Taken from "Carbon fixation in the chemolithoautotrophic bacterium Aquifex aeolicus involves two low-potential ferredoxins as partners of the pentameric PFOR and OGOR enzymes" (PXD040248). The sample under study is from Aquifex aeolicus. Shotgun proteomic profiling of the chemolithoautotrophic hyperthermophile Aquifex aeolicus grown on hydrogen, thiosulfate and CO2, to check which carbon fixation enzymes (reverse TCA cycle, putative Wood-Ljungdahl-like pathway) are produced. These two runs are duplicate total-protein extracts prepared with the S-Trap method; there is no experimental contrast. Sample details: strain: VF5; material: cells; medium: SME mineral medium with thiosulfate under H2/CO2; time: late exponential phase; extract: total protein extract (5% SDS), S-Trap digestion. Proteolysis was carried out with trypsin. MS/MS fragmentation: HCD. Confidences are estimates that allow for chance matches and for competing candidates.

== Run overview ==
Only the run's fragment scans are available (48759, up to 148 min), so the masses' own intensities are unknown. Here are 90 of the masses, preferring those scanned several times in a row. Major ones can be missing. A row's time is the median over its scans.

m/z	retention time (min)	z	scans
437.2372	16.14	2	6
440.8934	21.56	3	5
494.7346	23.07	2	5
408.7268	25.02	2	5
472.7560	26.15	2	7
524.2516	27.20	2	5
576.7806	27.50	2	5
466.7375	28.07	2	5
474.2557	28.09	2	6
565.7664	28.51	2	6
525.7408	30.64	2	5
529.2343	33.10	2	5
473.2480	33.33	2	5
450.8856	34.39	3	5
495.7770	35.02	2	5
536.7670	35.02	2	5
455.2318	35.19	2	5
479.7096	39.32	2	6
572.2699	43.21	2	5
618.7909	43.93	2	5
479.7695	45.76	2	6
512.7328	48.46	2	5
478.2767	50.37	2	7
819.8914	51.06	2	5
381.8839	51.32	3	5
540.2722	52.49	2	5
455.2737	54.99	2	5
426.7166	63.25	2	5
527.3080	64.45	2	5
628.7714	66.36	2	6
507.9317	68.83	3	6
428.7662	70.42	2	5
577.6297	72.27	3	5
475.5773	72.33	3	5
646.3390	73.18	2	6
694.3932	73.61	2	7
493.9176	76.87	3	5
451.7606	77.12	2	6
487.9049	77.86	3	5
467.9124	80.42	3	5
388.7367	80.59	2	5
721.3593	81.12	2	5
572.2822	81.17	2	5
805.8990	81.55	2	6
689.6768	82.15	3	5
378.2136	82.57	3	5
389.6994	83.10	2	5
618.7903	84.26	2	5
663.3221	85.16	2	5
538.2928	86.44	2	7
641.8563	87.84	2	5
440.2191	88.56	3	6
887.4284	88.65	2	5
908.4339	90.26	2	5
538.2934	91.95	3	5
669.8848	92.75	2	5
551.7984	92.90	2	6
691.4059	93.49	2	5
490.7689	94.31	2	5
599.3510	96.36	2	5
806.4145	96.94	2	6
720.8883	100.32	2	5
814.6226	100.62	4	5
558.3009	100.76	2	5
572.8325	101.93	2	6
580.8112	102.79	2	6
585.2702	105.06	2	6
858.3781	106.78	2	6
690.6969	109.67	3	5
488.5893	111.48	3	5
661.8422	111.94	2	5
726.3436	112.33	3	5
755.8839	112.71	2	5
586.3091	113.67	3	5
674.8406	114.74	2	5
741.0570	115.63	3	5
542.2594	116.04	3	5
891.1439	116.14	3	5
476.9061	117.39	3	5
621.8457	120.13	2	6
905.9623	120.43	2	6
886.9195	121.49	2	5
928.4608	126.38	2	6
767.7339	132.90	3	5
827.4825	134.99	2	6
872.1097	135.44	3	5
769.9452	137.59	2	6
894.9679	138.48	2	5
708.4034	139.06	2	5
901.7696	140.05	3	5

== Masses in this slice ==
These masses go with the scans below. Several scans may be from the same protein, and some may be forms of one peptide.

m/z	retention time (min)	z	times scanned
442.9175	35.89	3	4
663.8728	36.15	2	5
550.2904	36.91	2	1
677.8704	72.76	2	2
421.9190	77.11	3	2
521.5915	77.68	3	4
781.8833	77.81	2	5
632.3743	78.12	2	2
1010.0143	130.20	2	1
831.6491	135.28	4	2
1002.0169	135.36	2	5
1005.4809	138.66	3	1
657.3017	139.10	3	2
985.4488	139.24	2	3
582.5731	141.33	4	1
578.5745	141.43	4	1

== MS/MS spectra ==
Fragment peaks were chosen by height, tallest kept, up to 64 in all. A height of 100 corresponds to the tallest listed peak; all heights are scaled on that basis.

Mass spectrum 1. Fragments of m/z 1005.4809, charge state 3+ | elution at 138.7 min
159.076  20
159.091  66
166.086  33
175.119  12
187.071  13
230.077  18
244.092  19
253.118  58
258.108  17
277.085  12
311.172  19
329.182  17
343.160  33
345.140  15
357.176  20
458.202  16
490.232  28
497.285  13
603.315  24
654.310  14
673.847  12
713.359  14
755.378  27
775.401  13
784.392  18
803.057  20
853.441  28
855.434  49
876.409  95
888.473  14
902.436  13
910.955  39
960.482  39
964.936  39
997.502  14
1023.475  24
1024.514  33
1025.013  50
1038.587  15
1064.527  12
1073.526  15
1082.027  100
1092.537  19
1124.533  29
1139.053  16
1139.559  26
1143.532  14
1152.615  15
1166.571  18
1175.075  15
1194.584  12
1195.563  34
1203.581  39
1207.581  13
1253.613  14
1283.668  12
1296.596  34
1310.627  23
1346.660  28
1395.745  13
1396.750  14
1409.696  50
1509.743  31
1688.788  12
Best hit: VIFHTDAAPSLGHYPVDVQDWGVDAASF
Chance of being right: 99%
Protein: cysteine desulfurase (nifS2, O66947)
Explained peaks: 159.08 AS internal, 159.09 immonium W, 166.09 y1+, 187.07 DA internal, 244.09 QD internal, 253.12 y2+, 258.11 DAA internal, 343.16 DVQ internal, 345.14 DAAS internal, 357.18 VDAA internal, 458.20 DWGV internal, 497.29 b4+, 654.31 PVDVQD internal, 673.85 b13++, 713.36 b6+, 755.38 b14++, 784.39 b7+, 853.44 b16++, 855.43 b8+, 910.96 b17++, 960.48 b18++, 1023.48 y19-NH3++, 1024.51 b19++, 1025.01 b19++ isotope, 1073.53 b20-NH3++, 1082.03 b20++, 1152.62 b11+, 1166.57 b21-NH3++, 1175.08 b21++, 1194.58 b22-H2O++, 1203.58 b22++, 1310.63 b24++, 1509.74 b14+

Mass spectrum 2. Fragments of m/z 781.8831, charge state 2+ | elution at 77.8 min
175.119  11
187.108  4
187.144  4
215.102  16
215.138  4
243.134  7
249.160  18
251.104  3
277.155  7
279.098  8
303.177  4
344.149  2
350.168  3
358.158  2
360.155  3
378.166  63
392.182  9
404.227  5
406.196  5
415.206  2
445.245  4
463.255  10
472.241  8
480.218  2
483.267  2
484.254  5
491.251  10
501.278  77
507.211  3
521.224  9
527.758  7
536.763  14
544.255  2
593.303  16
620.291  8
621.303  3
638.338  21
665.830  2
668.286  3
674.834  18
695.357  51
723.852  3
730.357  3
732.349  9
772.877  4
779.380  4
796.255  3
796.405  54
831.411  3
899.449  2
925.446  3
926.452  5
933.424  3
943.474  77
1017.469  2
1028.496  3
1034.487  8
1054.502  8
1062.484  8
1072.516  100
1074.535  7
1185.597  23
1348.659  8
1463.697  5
Best hit: VDYIEFTGHPTQR
Chance of being right: 99%
Protein: cysteine desulfurase (nifS2, O66947)
Explained peaks: 175.12 y1+, 187.11 a2+, 215.10 b2+, 215.14 IE-CO internal, 243.13 IE internal, 249.16 YI-CO internal, 251.10 DY-CO internal, 277.16 YI internal, 279.10 DY internal, 303.18 y2+, 350.17 a3+, 360.16 b3-H2O+, 378.17 b3+, 392.18 DYI internal, 404.23 y3+, 406.20 YIE internal, 463.26 a4+, 472.24 y8++, 483.27 y4-H2O+, 484.25 y4-NH3+, 491.25 b4+, 501.28 y4+, 521.22 DYIE internal, 527.76 y9-H2O++, 536.76 y9++, 593.30 y10++, 620.29 b5+, 638.34 y5+, 665.83 y11-H2O++, 674.83 y11++, 695.36 y6+, 732.35 y12++, 772.88 precursor-H2O++, 779.38 y7-NH3+, 796.41 y7+, 926.45 y8-NH3+, 943.47 y8+, 1034.49 a9+, 1054.50 y9-H2O+, 1062.48 b9+, 1072.52 y9+, 1185.60 y10+, 1348.66 y11+, 1463.70 y12+

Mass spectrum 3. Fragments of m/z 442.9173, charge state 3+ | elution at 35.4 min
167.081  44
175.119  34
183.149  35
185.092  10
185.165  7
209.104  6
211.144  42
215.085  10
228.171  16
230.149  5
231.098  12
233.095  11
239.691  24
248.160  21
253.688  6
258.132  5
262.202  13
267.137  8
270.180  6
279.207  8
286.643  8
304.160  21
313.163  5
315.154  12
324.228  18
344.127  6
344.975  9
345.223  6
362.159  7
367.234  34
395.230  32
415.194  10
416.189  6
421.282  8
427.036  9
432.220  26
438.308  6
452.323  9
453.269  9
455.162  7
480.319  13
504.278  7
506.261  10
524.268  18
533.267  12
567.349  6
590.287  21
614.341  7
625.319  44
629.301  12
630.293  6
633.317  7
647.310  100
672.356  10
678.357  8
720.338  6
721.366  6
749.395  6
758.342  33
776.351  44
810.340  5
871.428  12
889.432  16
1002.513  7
Best hit: VKPLIEGGTQER
Chance of being right: 99%
Protein: cysteine desulfurase (nifS2, O66947)
Explained peaks: 175.12 y1+, 211.14 b2-NH3+, 228.17 b2+, 258.13 y4-H2O++, 267.14 y4++, 286.64 y5-H2O++, 304.16 y2+, 315.15 y6-H2O++, 324.23 PLI internal, 415.19 y3-NH3+, 421.28 b4-NH3+, 432.22 y3+, 438.31 b4+, 452.32 KPLI internal, 453.27 PLIE internal, 533.27 y4+, 590.29 y5+, 614.34 y11++, 629.30 y6-H2O+, 630.29 y6-NH3+, 647.31 y6+, 758.34 y7-H2O+, 776.35 y7+, 871.43 y8-H2O+, 889.43 y8+, 1002.51 y9+

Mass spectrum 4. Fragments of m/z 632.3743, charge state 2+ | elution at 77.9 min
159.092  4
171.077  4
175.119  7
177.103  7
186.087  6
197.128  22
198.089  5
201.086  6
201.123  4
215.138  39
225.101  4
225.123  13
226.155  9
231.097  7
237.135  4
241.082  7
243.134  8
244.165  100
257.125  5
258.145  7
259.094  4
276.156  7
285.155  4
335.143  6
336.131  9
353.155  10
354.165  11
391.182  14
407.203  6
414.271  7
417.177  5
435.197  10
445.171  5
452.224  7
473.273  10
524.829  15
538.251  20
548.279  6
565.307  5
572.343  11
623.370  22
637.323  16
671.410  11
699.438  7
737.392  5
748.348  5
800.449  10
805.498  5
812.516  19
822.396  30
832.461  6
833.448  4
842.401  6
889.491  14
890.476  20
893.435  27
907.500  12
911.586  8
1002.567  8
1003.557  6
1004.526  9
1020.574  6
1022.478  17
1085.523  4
Best hit: QSHVLTAIGIPK
Chance of being right: 99%
Protein: cysteine desulfurase (nifS2, O66947)
Explained peaks: 197.13 LT-H2O internal, 198.09 b2-H2O+, 215.14 LT internal, 226.16 y2-H2O+, 237.14 HV internal, 244.17 y2+, 335.14 b3-H2O+, 336.13 b3-NH3+, 353.16 b3+, 414.27 y4+, 435.20 b4-NH3+, 452.22 b4+, 524.83 y10++, 548.28 b5-NH3+, 565.31 b5+, 623.37 precursor-H2O++, 699.44 y7+, 737.39 b7+, 812.52 y8+, 832.46 b8-H2O+, 833.45 b8-NH3+, 889.49 b9-H2O+, 890.48 b9-NH3+, 907.50 b9+, 911.59 y9+, 1002.57 b10-H2O+, 1003.56 b10-NH3+, 1020.57 b10+
Probable second peptide in the scan: ELEAGQVFDEK/2 at m/z 632.81, with 243.13 b2+, 276.16 y2+, 391.18 y3+, 538.25 y4+, 822.40 y7+, 893.44 y8+, 1022.48 y9+

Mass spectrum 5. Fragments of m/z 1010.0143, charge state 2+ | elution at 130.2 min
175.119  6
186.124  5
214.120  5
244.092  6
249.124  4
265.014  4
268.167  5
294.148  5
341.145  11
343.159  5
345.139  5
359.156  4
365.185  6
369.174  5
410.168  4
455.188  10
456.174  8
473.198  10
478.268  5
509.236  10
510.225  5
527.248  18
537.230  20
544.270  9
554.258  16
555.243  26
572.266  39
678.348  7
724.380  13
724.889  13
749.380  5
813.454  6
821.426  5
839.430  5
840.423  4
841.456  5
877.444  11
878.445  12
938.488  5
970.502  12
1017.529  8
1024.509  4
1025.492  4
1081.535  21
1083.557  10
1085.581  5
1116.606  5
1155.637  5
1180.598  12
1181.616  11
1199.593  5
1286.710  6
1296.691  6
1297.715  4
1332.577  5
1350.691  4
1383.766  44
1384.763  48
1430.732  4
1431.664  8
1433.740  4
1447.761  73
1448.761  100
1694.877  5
Best hit: AGTENVPGIVGFGAAAELAM[Oxidation]K
Chance of being right: 99%
Protein: cysteine desulfurase (nifS2, O66947)
Explained peaks: 186.12 NV-CO internal, 214.12 NV internal, 244.09 EN internal, 268.17 PGI internal, 294.15 y2+, 341.15 b4-H2O+, 343.16 ENV internal, 345.14 TEN internal, 359.16 b4+, 365.19 y3+, 455.19 b5-H2O+, 456.17 b5-NH3+, 473.20 b5+, 478.27 y4+, 544.27 a6+, 554.26 b6-H2O+, 555.24 b6-NH3+, 572.27 b6+, 678.35 y6+, 724.38 y15++, 749.38 y7+, 839.43 b9+, 877.44 y9+, 878.45 y9+ isotope, 938.49 b10+, 1017.53 y11-CH4SO+, 1024.51 y10+, 1081.54 y11+, 1116.61 y12-CH4SO+, 1180.60 y12+, 1199.59 b13+, 1286.71 y14-CH4SO+, 1350.69 y14+, 1383.77 y15-CH4SO+, 1384.76 y15-CH4SO+ isotope, 1430.73 y15-NH3+, 1447.76 y15+, 1448.76 y15+ isotope

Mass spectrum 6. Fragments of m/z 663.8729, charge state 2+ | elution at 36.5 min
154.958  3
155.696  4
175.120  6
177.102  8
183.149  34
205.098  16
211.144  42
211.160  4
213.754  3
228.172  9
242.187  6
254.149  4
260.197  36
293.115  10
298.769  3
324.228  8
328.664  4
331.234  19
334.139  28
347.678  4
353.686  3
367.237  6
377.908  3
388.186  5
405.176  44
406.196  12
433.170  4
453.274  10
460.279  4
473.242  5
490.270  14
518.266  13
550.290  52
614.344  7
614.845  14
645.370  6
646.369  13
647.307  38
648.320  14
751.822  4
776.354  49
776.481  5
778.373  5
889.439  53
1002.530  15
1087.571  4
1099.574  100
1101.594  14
Same neutral mass as scan 3, at another charge. Shared peaks include that scan's b2+, y1+, y6+, y7+, y8+, y9+ and y11++.
Best hit: VKPLIEGGTQER
Chance of being right: 99%
Protein: cysteine desulfurase (nifS2, O66947)
Explained peaks: 175.12 y1+, 211.14 b2-NH3+, 228.17 b2+, 324.23 PLI internal, 453.27 PLIE internal, 550.29 y10++, 614.34 y11++, 647.31 y6+, 776.35 y7+, 776.48 b8-H2O+, 889.44 y8+, 1002.53 y9+, 1099.57 y10+

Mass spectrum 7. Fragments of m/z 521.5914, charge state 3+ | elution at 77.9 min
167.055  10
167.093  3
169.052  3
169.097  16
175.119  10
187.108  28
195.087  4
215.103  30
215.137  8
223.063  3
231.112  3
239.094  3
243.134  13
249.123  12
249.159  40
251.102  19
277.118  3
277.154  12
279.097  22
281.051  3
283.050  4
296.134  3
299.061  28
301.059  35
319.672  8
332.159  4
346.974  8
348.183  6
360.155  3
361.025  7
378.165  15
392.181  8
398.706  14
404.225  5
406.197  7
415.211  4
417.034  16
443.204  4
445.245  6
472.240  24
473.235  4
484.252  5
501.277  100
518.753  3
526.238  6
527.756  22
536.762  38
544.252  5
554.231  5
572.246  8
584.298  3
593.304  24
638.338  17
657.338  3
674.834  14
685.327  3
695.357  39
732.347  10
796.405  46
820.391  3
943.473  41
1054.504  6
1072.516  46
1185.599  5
The same neutral mass as scan 2, in a different charge state and at about the same time. The peaks in common include that scan's y8+, y8++, y9+, y9++, y10+, y10++, y11++ and y12++.
Best hit: VDYIEFTGHPTQR
Chance of being right: 99%
Protein: cysteine desulfurase (nifS2, O66947)
Explained peaks: 167.09 GH-CO internal, 175.12 y1+, 187.11 a2+, 195.09 GH internal, 215.10 b2+, 215.14 IE-CO internal, 231.11 FT-H2O internal, 243.13 IE internal, 249.12 FT internal, 249.16 YI-CO internal, 251.10 DY-CO internal, 277.12 EF internal, 277.15 YI internal, 279.10 DY internal, 296.13 TGH internal, 319.67 y5++, 348.18 y6++, 360.16 b3-H2O+, 378.17 b3+, 392.18 DYI internal, 398.71 y7++, 404.23 y3+, 406.20 YIE internal, 443.20 FTGH internal, 472.24 y8++, 473.24 b4-H2O+, 484.25 y4-NH3+, 501.28 y4+, 527.76 y9-H2O++, 536.76 y9++, 584.30 y10-H2O++, 593.30 y10++, 638.34 y5+, 674.83 y11++, 695.36 y6+, 732.35 y12++, 796.41 y7+, 943.47 y8+, 1054.50 y9-H2O+, 1072.52 y9+, 1185.60 y10+

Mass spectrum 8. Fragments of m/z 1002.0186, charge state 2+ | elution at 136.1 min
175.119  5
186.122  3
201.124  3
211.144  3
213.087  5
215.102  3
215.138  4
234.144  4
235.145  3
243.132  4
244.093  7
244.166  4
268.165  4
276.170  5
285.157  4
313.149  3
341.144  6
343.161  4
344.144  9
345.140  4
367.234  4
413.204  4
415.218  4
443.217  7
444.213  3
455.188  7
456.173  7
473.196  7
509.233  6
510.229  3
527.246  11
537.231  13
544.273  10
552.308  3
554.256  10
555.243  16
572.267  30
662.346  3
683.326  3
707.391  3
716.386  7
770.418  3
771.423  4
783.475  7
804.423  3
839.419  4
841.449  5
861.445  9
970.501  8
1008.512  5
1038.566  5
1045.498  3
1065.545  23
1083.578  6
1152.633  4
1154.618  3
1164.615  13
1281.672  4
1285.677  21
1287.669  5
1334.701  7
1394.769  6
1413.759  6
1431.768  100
Against scan 5, the neutral mass is about 15.99 Da lighter. Shared peaks include scan 5's b5+, b6+ and b9+. Shifted by that mass: scan 5's y6+ to 662.35, y9+ to 861.45, y10+ to 1008.51, y11+ to 1065.55, y12+ to 1164.62.
Best hit: AGTENVPGIVGFGAAAELAMK
Chance of being right: 90%
Protein: cysteine desulfurase (nifS2, O66947)
Explained peaks: 215.14 EL-CO internal, 243.13 EL internal, 244.09 EN internal, 268.17 PGI internal, 341.14 b4-H2O+, 343.16 ENV internal, 345.14 TEN internal, 367.23 VPGI internal, 455.19 b5-H2O+, 456.17 b5-NH3+, 473.20 b5+, 544.27 a6+, 554.26 b6-H2O+, 555.24 b6-NH3+, 572.27 b6+, 662.35 y6+, 707.39 y15-H2O++, 716.39 y15++, 804.42 y8+, 839.42 b9+, 861.45 y9+, 1008.51 y10+, 1065.55 y11+, 1164.62 y12+, 1334.70 y14+, 1413.76 y15-H2O+, 1431.77 y15+

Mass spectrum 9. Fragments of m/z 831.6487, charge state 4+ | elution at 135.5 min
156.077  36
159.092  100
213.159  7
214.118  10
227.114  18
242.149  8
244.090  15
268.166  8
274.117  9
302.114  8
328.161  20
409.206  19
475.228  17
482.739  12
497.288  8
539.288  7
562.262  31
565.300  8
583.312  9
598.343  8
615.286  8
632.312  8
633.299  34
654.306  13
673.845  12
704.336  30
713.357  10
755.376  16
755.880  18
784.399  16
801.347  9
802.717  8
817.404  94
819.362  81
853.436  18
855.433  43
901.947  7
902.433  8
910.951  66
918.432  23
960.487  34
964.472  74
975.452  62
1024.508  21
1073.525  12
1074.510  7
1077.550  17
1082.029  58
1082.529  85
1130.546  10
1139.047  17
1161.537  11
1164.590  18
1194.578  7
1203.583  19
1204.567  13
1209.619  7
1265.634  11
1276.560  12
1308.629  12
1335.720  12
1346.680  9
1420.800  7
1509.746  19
Against scan 1, this peptide measures about 309.14 Da heavier. The peaks in common include that scan's b14+, b14++, b16++, b17++, b18++, b19++, b20++ and b22++. Shifted by that mass: scan 1's y1+ to 475.23 (y4+ here), y2+ to 562.26 (y5+ here).
Best hit: VIFHTDAAPSLGHYPVDVQDWGVDAASFTAH
Chance of being right: 99%
Protein: cysteine desulfurase (nifS2, O66947)
Explained peaks: 156.08 y1+, 159.09 immonium W, 213.16 b2+, 227.11 y2+, 274.12 DW-CO internal, 302.11 DW internal, 328.16 y3+, 475.23 y4+, 497.29 b4+, 562.26 y5+, 615.29 y6-H2O+, 633.30 y6+, 654.31 PVDVQD internal, 673.85 b13++, 704.34 y7+, 713.36 b6+, 755.38 b14++, 755.88 b14++ isotope, 784.40 b7+, 801.35 y8-H2O+, 802.72 b22+++, 819.36 y8+, 853.44 b16++, 855.43 b8+, 901.95 b17-H2O++, 910.95 b17++, 918.43 y9+, 960.49 b18++, 975.45 y10+, 1024.51 b19++, 1073.53 b20-NH3++, 1082.03 b20++, 1082.53 b20++ isotope, 1161.54 y11+, 1194.58 b22-H2O++, 1203.58 b22++, 1209.62 b12+, 1276.56 y12+, 1346.68 b13+, 1509.75 b14+

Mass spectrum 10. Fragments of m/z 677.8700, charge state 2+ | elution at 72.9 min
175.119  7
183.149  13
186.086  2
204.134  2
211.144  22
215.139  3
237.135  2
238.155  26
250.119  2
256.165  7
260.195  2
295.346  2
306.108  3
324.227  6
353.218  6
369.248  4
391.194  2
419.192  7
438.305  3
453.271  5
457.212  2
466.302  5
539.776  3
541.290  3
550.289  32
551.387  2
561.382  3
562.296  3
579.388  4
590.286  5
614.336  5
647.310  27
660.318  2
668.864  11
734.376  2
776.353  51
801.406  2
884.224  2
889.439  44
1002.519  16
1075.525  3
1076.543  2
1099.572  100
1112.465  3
Compared with scan 6, this peptide measures about 27.99 Da heavier. The peaks in common include scan 6's y1+, y6+, y7+, y8+, y9+, y10+, y10++ and y11++. Moved by the same mass: that scan's b2+ to 256.17.
Best hit: [Formyl]-VKPLIEGGTQER
Chance of being right: 90%
Protein: cysteine desulfurase (nifS2, O66947)
Explained peaks: 175.12 y1+, 183.15 PL-CO internal, 211.14 PL internal, 238.16 b2-H2O+, 256.17 b2+, 324.23 PLI internal, 353.22 b3+, 438.31 a4+, 453.27 PLIE internal, 466.30 b4+, 541.29 y10-H2O++, 550.29 y10++, 551.39 a5+, 579.39 b5+, 590.29 y5+, 614.34 y11++, 647.31 y6+, 668.86 precursor-H2O++, 776.35 y7+, 889.44 y8+, 1002.52 y9+, 1099.57 y10+

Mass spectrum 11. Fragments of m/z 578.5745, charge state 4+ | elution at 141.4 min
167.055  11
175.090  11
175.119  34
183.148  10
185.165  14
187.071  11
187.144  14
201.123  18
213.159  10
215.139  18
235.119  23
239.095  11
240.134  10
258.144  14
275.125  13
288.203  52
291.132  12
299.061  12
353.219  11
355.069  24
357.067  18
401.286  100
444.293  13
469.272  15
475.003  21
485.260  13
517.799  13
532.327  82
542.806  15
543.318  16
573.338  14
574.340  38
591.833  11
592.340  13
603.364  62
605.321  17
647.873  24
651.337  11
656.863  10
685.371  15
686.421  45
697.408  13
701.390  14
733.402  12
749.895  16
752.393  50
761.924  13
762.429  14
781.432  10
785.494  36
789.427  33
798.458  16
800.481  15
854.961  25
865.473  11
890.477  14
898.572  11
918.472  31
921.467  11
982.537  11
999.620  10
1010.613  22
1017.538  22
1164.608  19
Best hit: LPHHLSIIVHFVEGEAMLLR
Chance of being right: 99%
Protein: cysteine desulfurase (nifS2, O66947)
Explained peaks: 175.12 y1+, 183.15 a2+, 185.17 IV-CO internal, 187.07 EG internal, 201.12 LS internal, 213.16 IV internal, 235.12 PH internal, 275.13 HH internal, 288.20 y2+, 401.29 y3+, 485.26 b4+, 532.33 y4+, 574.34 b10++, 603.36 y5+, 647.87 b11++, 651.34 y11++, 685.37 b6+, 697.41 b12++, 733.40 y19+++, 761.92 b13++, 762.43 b13++ isotope, 781.43 b14-H2O++, 789.43 y7+, 798.46 b7+, 854.96 b15++, 890.48 b16++, 918.47 y8+, 982.54 y17++, 1010.61 b9+, 1017.54 y9+, 1164.61 y10+
Probable second peptide in the scan: GVTLVIEGVLR/2 at m/z 578.36, with 258.14 b3+, 444.29 y4+, 573.34 y5+, 686.42 y6+, 898.57 y8+, 999.62 y9+

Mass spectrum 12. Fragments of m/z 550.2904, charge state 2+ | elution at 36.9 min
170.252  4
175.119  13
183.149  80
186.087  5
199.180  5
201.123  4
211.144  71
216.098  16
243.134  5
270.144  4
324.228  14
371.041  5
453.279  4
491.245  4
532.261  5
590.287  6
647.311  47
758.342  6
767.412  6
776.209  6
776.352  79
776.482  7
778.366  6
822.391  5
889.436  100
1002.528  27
Compared with scan 3, the neutral mass is about 227.16 Da lighter. Shared peaks include scan 3's y1+, y5+, y6+, y7+, y8+ and y9+. Moved by the same mass: that scan's b4+ to 211.14 (b2+ here).
Best hit: PLIEGGTQER
Chance of being right: 99%
Protein: cysteine desulfurase (nifS2, O66947)
Explained peaks: 175.12 y1+, 183.15 a2+, 211.14 b2+, 216.10 GGT internal, 243.13 IE internal, 324.23 b3+, 590.29 y5+, 647.31 y6+, 758.34 y7-H2O+, 776.35 y7+, 889.44 y8+, 1002.53 y9+

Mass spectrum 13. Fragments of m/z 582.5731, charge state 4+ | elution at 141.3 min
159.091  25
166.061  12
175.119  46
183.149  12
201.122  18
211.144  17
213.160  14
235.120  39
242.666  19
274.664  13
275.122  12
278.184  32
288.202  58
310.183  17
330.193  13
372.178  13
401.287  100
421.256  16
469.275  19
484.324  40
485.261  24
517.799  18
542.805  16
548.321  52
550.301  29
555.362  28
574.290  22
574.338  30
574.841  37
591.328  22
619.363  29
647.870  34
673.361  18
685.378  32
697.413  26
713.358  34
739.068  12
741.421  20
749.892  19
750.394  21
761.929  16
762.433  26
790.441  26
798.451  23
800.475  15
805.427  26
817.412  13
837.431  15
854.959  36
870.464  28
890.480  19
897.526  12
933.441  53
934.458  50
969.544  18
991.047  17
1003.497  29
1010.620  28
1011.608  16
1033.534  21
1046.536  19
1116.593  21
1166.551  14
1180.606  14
Compared with scan 11, the neutral mass is about 15.99 Da heavier. Recurring here: that scan's b11++, b12++, b13++, b15++, b16++, y1+, y2+ and y3+. Moved by the same mass: that scan's y4+ to 548.32, y5+ to 619.36, y7+ to 805.43, y8+ to 934.46, y9+ to 1033.53.
Best hit: LPHHLSIIVHFVEGEAM[Oxidation]LLR
Chance of being right: 99%
Protein: cysteine desulfurase (nifS2, O66947)
Explained peaks: 175.12 y1+, 183.15 a2+, 201.12 LS internal, 211.14 b2+, 213.16 IV internal, 235.12 PH internal, 242.67 y4-CH4SO++, 274.66 y4++, 278.18 y5-CH4SO++, 288.20 y2+, 310.18 y5++, 330.19 b3-H2O+, 372.18 PHH internal, 401.29 y3+, 484.32 y4-CH4SO+, 485.26 b4+, 548.32 y4+, 555.36 y5-CH4SO+, 574.34 b10++, 574.84 b10++ isotope, 619.36 y5+, 647.87 b11++, 685.38 b6+, 697.41 b12++, 741.42 y7-CH4SO+, 761.93 b13++, 762.43 b13++ isotope, 790.44 b14++, 798.45 b7+, 805.43 y7+, 854.96 b15++, 870.46 y8-CH4SO+, 890.48 b16++, 934.46 y8+, 1010.62 b9+, 1033.53 y9+, 1180.61 y10+

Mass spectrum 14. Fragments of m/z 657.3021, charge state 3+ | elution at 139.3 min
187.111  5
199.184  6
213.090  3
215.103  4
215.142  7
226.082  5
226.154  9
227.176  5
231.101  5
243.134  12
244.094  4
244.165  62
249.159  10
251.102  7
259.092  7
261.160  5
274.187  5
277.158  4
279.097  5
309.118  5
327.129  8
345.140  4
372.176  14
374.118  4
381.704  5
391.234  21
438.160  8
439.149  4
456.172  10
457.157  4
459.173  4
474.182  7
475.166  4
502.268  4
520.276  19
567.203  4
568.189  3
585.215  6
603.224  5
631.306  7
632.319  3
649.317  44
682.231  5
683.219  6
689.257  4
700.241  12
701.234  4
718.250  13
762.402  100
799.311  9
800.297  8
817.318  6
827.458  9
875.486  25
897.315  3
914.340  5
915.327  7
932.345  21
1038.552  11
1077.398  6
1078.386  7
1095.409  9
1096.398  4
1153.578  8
Best hit: ENTEEDVDYILEEFPK
Chance of being right: 99%
Protein: cysteine desulfurase (nifS2, O66947)
Explained peaks: 215.10 DV internal, 226.08 b2-H2O+, 226.15 y2-H2O+, 227.18 IL internal, 243.13 LE internal, 244.09 b2+, 244.17 y2+, 251.10 DY-CO internal, 259.09 EE internal, 279.10 DY internal, 327.13 b3-H2O+, 345.14 b3+, 372.18 LEE internal, 374.12 EED internal, 381.70 y6++, 391.23 y3+, 456.17 b4-H2O+, 457.16 b4-NH3+, 459.17 EDVD internal, 474.18 b4+, 475.17 TEED internal, 502.27 y4-H2O+, 520.28 y4+, 585.22 b5-H2O+, 603.22 b5+, 631.31 y5-H2O+, 649.32 y5+, 700.24 b6-H2O+, 718.25 b6+, 762.40 y6+, 799.31 b7-H2O+, 800.30 b7-NH3+, 817.32 b7+, 875.49 y7+, 914.34 b8-H2O+, 915.33 b8-NH3+, 932.35 b8+, 1038.55 y8+, 1077.40 b9-H2O+, 1078.39 b9-NH3+, 1095.41 b9+, 1153.58 y9+

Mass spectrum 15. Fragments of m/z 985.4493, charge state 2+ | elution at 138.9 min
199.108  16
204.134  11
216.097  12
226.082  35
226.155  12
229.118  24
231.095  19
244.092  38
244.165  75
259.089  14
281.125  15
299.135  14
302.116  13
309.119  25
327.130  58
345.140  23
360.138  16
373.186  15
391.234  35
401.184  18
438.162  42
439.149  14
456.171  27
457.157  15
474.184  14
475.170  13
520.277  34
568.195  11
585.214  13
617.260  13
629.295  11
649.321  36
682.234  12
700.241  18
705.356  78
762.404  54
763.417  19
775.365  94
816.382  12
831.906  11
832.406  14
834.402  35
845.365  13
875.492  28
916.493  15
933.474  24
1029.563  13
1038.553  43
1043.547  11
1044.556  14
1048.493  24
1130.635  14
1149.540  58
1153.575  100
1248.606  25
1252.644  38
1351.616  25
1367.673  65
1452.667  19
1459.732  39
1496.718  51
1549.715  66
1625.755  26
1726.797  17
Same neutral mass as scan 14, at another charge and at about the same time. The peaks in common include that scan's y2+, y3+, y4+, y5+, y6+, y7+, y8+ and y9+.
Best hit: ENTEEDVDYILEEFPK
Chance of being right: 99%
Protein: cysteine desulfurase (nifS2, O66947)
Explained peaks: 216.10 a2+, 226.08 b2-H2O+, 226.16 y2-H2O+, 244.09 b2+, 244.17 y2+, 327.13 b3-H2O+, 345.14 b3+, 360.14 TEE internal, 391.23 y3+, 456.17 b4-H2O+, 457.16 b4-NH3+, 474.18 b4+, 475.17 TEED internal, 520.28 y4+, 585.21 b5-H2O+, 649.32 y5+, 700.24 b6-H2O+, 762.40 y6+, 875.49 y7+, 1038.55 y8+, 1153.58 y9+, 1252.64 y10+, 1367.67 y11+, 1496.72 y12+, 1625.76 y13+, 1726.80 y14+

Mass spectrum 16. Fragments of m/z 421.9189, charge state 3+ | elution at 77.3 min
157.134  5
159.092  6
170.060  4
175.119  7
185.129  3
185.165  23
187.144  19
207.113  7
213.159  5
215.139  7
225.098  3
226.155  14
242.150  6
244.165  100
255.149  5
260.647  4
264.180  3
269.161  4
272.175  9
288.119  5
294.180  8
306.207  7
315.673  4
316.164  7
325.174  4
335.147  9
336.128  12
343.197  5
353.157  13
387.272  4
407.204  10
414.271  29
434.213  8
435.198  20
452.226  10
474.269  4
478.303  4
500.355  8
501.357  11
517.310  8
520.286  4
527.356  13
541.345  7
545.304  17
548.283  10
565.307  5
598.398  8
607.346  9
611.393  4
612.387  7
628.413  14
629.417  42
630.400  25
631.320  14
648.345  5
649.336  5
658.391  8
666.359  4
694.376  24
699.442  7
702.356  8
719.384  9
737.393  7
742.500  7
The same neutral mass as scan 4, in a different charge state. Recurring here: that scan's b3+, b4+, b5+, b7+, y2+, y4+ and y7+.
Best hit: QSHVLTAIGIPK
Chance of being right: 99%
Protein: cysteine desulfurase (nifS2, O66947)
Explained peaks: 157.13 AI-CO internal, 185.13 AI internal, 185.17 VL-CO internal, 187.14 LT-CO internal, 213.16 VL internal, 215.14 LT internal, 225.10 SH internal, 226.16 y2-H2O+, 242.15 AIG internal, 244.17 y2+, 264.18 y5++, 335.15 b3-H2O+, 336.13 b3-NH3+, 343.20 TAIG internal, 353.16 b3+, 414.27 y4+, 434.21 b4-H2O+, 435.20 b4-NH3+, 452.23 b4+, 527.36 y5+, 548.28 b5-NH3+, 565.31 b5+, 598.40 y6+, 648.35 b6-H2O+, 649.34 b6-NH3+, 666.36 b6+, 699.44 y7+, 719.38 b7-H2O+, 737.39 b7+

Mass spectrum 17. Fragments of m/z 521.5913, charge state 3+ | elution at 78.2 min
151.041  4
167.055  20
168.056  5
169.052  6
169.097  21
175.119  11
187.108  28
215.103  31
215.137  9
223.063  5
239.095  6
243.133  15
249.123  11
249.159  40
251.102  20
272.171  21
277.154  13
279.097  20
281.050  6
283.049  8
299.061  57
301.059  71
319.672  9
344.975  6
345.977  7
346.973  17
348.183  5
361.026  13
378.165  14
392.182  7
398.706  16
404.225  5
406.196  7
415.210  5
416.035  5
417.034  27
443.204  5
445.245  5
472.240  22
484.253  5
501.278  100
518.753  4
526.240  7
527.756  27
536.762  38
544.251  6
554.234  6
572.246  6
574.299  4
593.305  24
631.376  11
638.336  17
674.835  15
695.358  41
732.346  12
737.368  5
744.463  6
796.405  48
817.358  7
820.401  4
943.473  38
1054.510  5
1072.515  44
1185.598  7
The same precursor as scan 7 and at about the same time. Shared peaks include that scan's y8+, y8++, y9+, y9++, y10+, y10++, y11++ and y12++.
Best hit: VDYIEFTGHPTQR
Chance of being right: 99%
Protein: cysteine desulfurase (nifS2, O66947)
Explained peaks: 175.12 y1+, 187.11 a2+, 215.10 b2+, 215.14 IE-CO internal, 243.13 IE internal, 249.12 FT internal, 249.16 YI-CO internal, 251.10 DY-CO internal, 277.15 YI internal, 279.10 DY internal, 319.67 y5++, 348.18 y6++, 378.17 b3+, 392.18 DYI internal, 398.71 y7++, 404.23 y3+, 406.20 YIE internal, 443.20 FTGH internal, 472.24 y8++, 484.25 y4-NH3+, 501.28 y4+, 527.76 y9-H2O++, 536.76 y9++, 593.31 y10++, 638.34 y5+, 674.84 y11++, 695.36 y6+, 732.35 y12++, 796.41 y7+, 943.47 y8+, 1054.51 y9-H2O+, 1072.52 y9+, 1185.60 y10+

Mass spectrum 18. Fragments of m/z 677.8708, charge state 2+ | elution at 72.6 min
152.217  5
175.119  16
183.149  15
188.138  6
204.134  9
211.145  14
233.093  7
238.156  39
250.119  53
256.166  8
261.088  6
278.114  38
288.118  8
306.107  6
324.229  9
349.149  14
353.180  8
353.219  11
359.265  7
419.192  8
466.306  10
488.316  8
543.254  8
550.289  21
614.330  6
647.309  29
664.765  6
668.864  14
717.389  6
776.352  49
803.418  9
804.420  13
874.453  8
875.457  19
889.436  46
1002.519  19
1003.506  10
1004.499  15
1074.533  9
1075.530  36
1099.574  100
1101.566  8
Same precursor as scan 10 and at about the same time. Recurring here: scan 10's y1+, y6+, y7+, y8+, y9+, y10+, y10++ and y11++.
Best hit: [Formyl]-VKPLIEGGTQER
Chance of being right: 85%
Also possible: something else 15%
Protein: cysteine desulfurase (nifS2, O66947)
Explained peaks: 175.12 y1+, 183.15 PL-CO internal, 211.15 PL internal, 238.16 b2-H2O+, 256.17 b2+, 324.23 PLI internal, 353.22 b3+, 466.31 b4+, 550.29 y10++, 614.33 y11++, 647.31 y6+, 668.86 precursor-H2O++, 776.35 y7+, 889.44 y8+, 1002.52 y9+, 1099.57 y10+

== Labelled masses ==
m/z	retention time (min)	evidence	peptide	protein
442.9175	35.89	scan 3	VKPLIEGGTQER	nifS2
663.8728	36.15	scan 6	VKPLIEGGTQER	nifS2
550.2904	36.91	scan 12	PLIEGGTQER	nifS2
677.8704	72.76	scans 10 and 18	[Formyl]-VKPLIEGGTQER	nifS2
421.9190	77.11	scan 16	QSHVLTAIGIPK	nifS2
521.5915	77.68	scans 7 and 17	VDYIEFTGHPTQR	nifS2
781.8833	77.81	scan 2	VDYIEFTGHPTQR	nifS2
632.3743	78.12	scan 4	QSHVLTAIGIPK	nifS2
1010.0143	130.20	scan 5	AGTENVPGIVGFGAAAELAM[Oxidation]K	nifS2
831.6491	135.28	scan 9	VIFHTDAAPSLGHYPVDVQDWGVDAASFTAH	nifS2
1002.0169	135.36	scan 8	AGTENVPGIVGFGAAAELAMK	nifS2
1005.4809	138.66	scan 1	VIFHTDAAPSLGHYPVDVQDWGVDAASF	nifS2
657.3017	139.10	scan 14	ENTEEDVDYILEEFPK	nifS2
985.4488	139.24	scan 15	ENTEEDVDYILEEFPK	nifS2
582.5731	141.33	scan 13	LPHHLSIIVHFVEGEAM[Oxidation]LLR	nifS2
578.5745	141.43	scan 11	LPHHLSIIVHFVEGEAMLLR	nifS2

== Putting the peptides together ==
- Scans 1, 2, 3, 4, 5, 6, 7, 8, 9, 10, 11, 12, 13, 14, 15, 16, 17 and 18: 9 peptides of cysteine desulfurase (nifS2, O66947). These scans cover residues 181-211, 230-241, 245-265, 289-321, 342-353 and 367-382 of its 406 residues.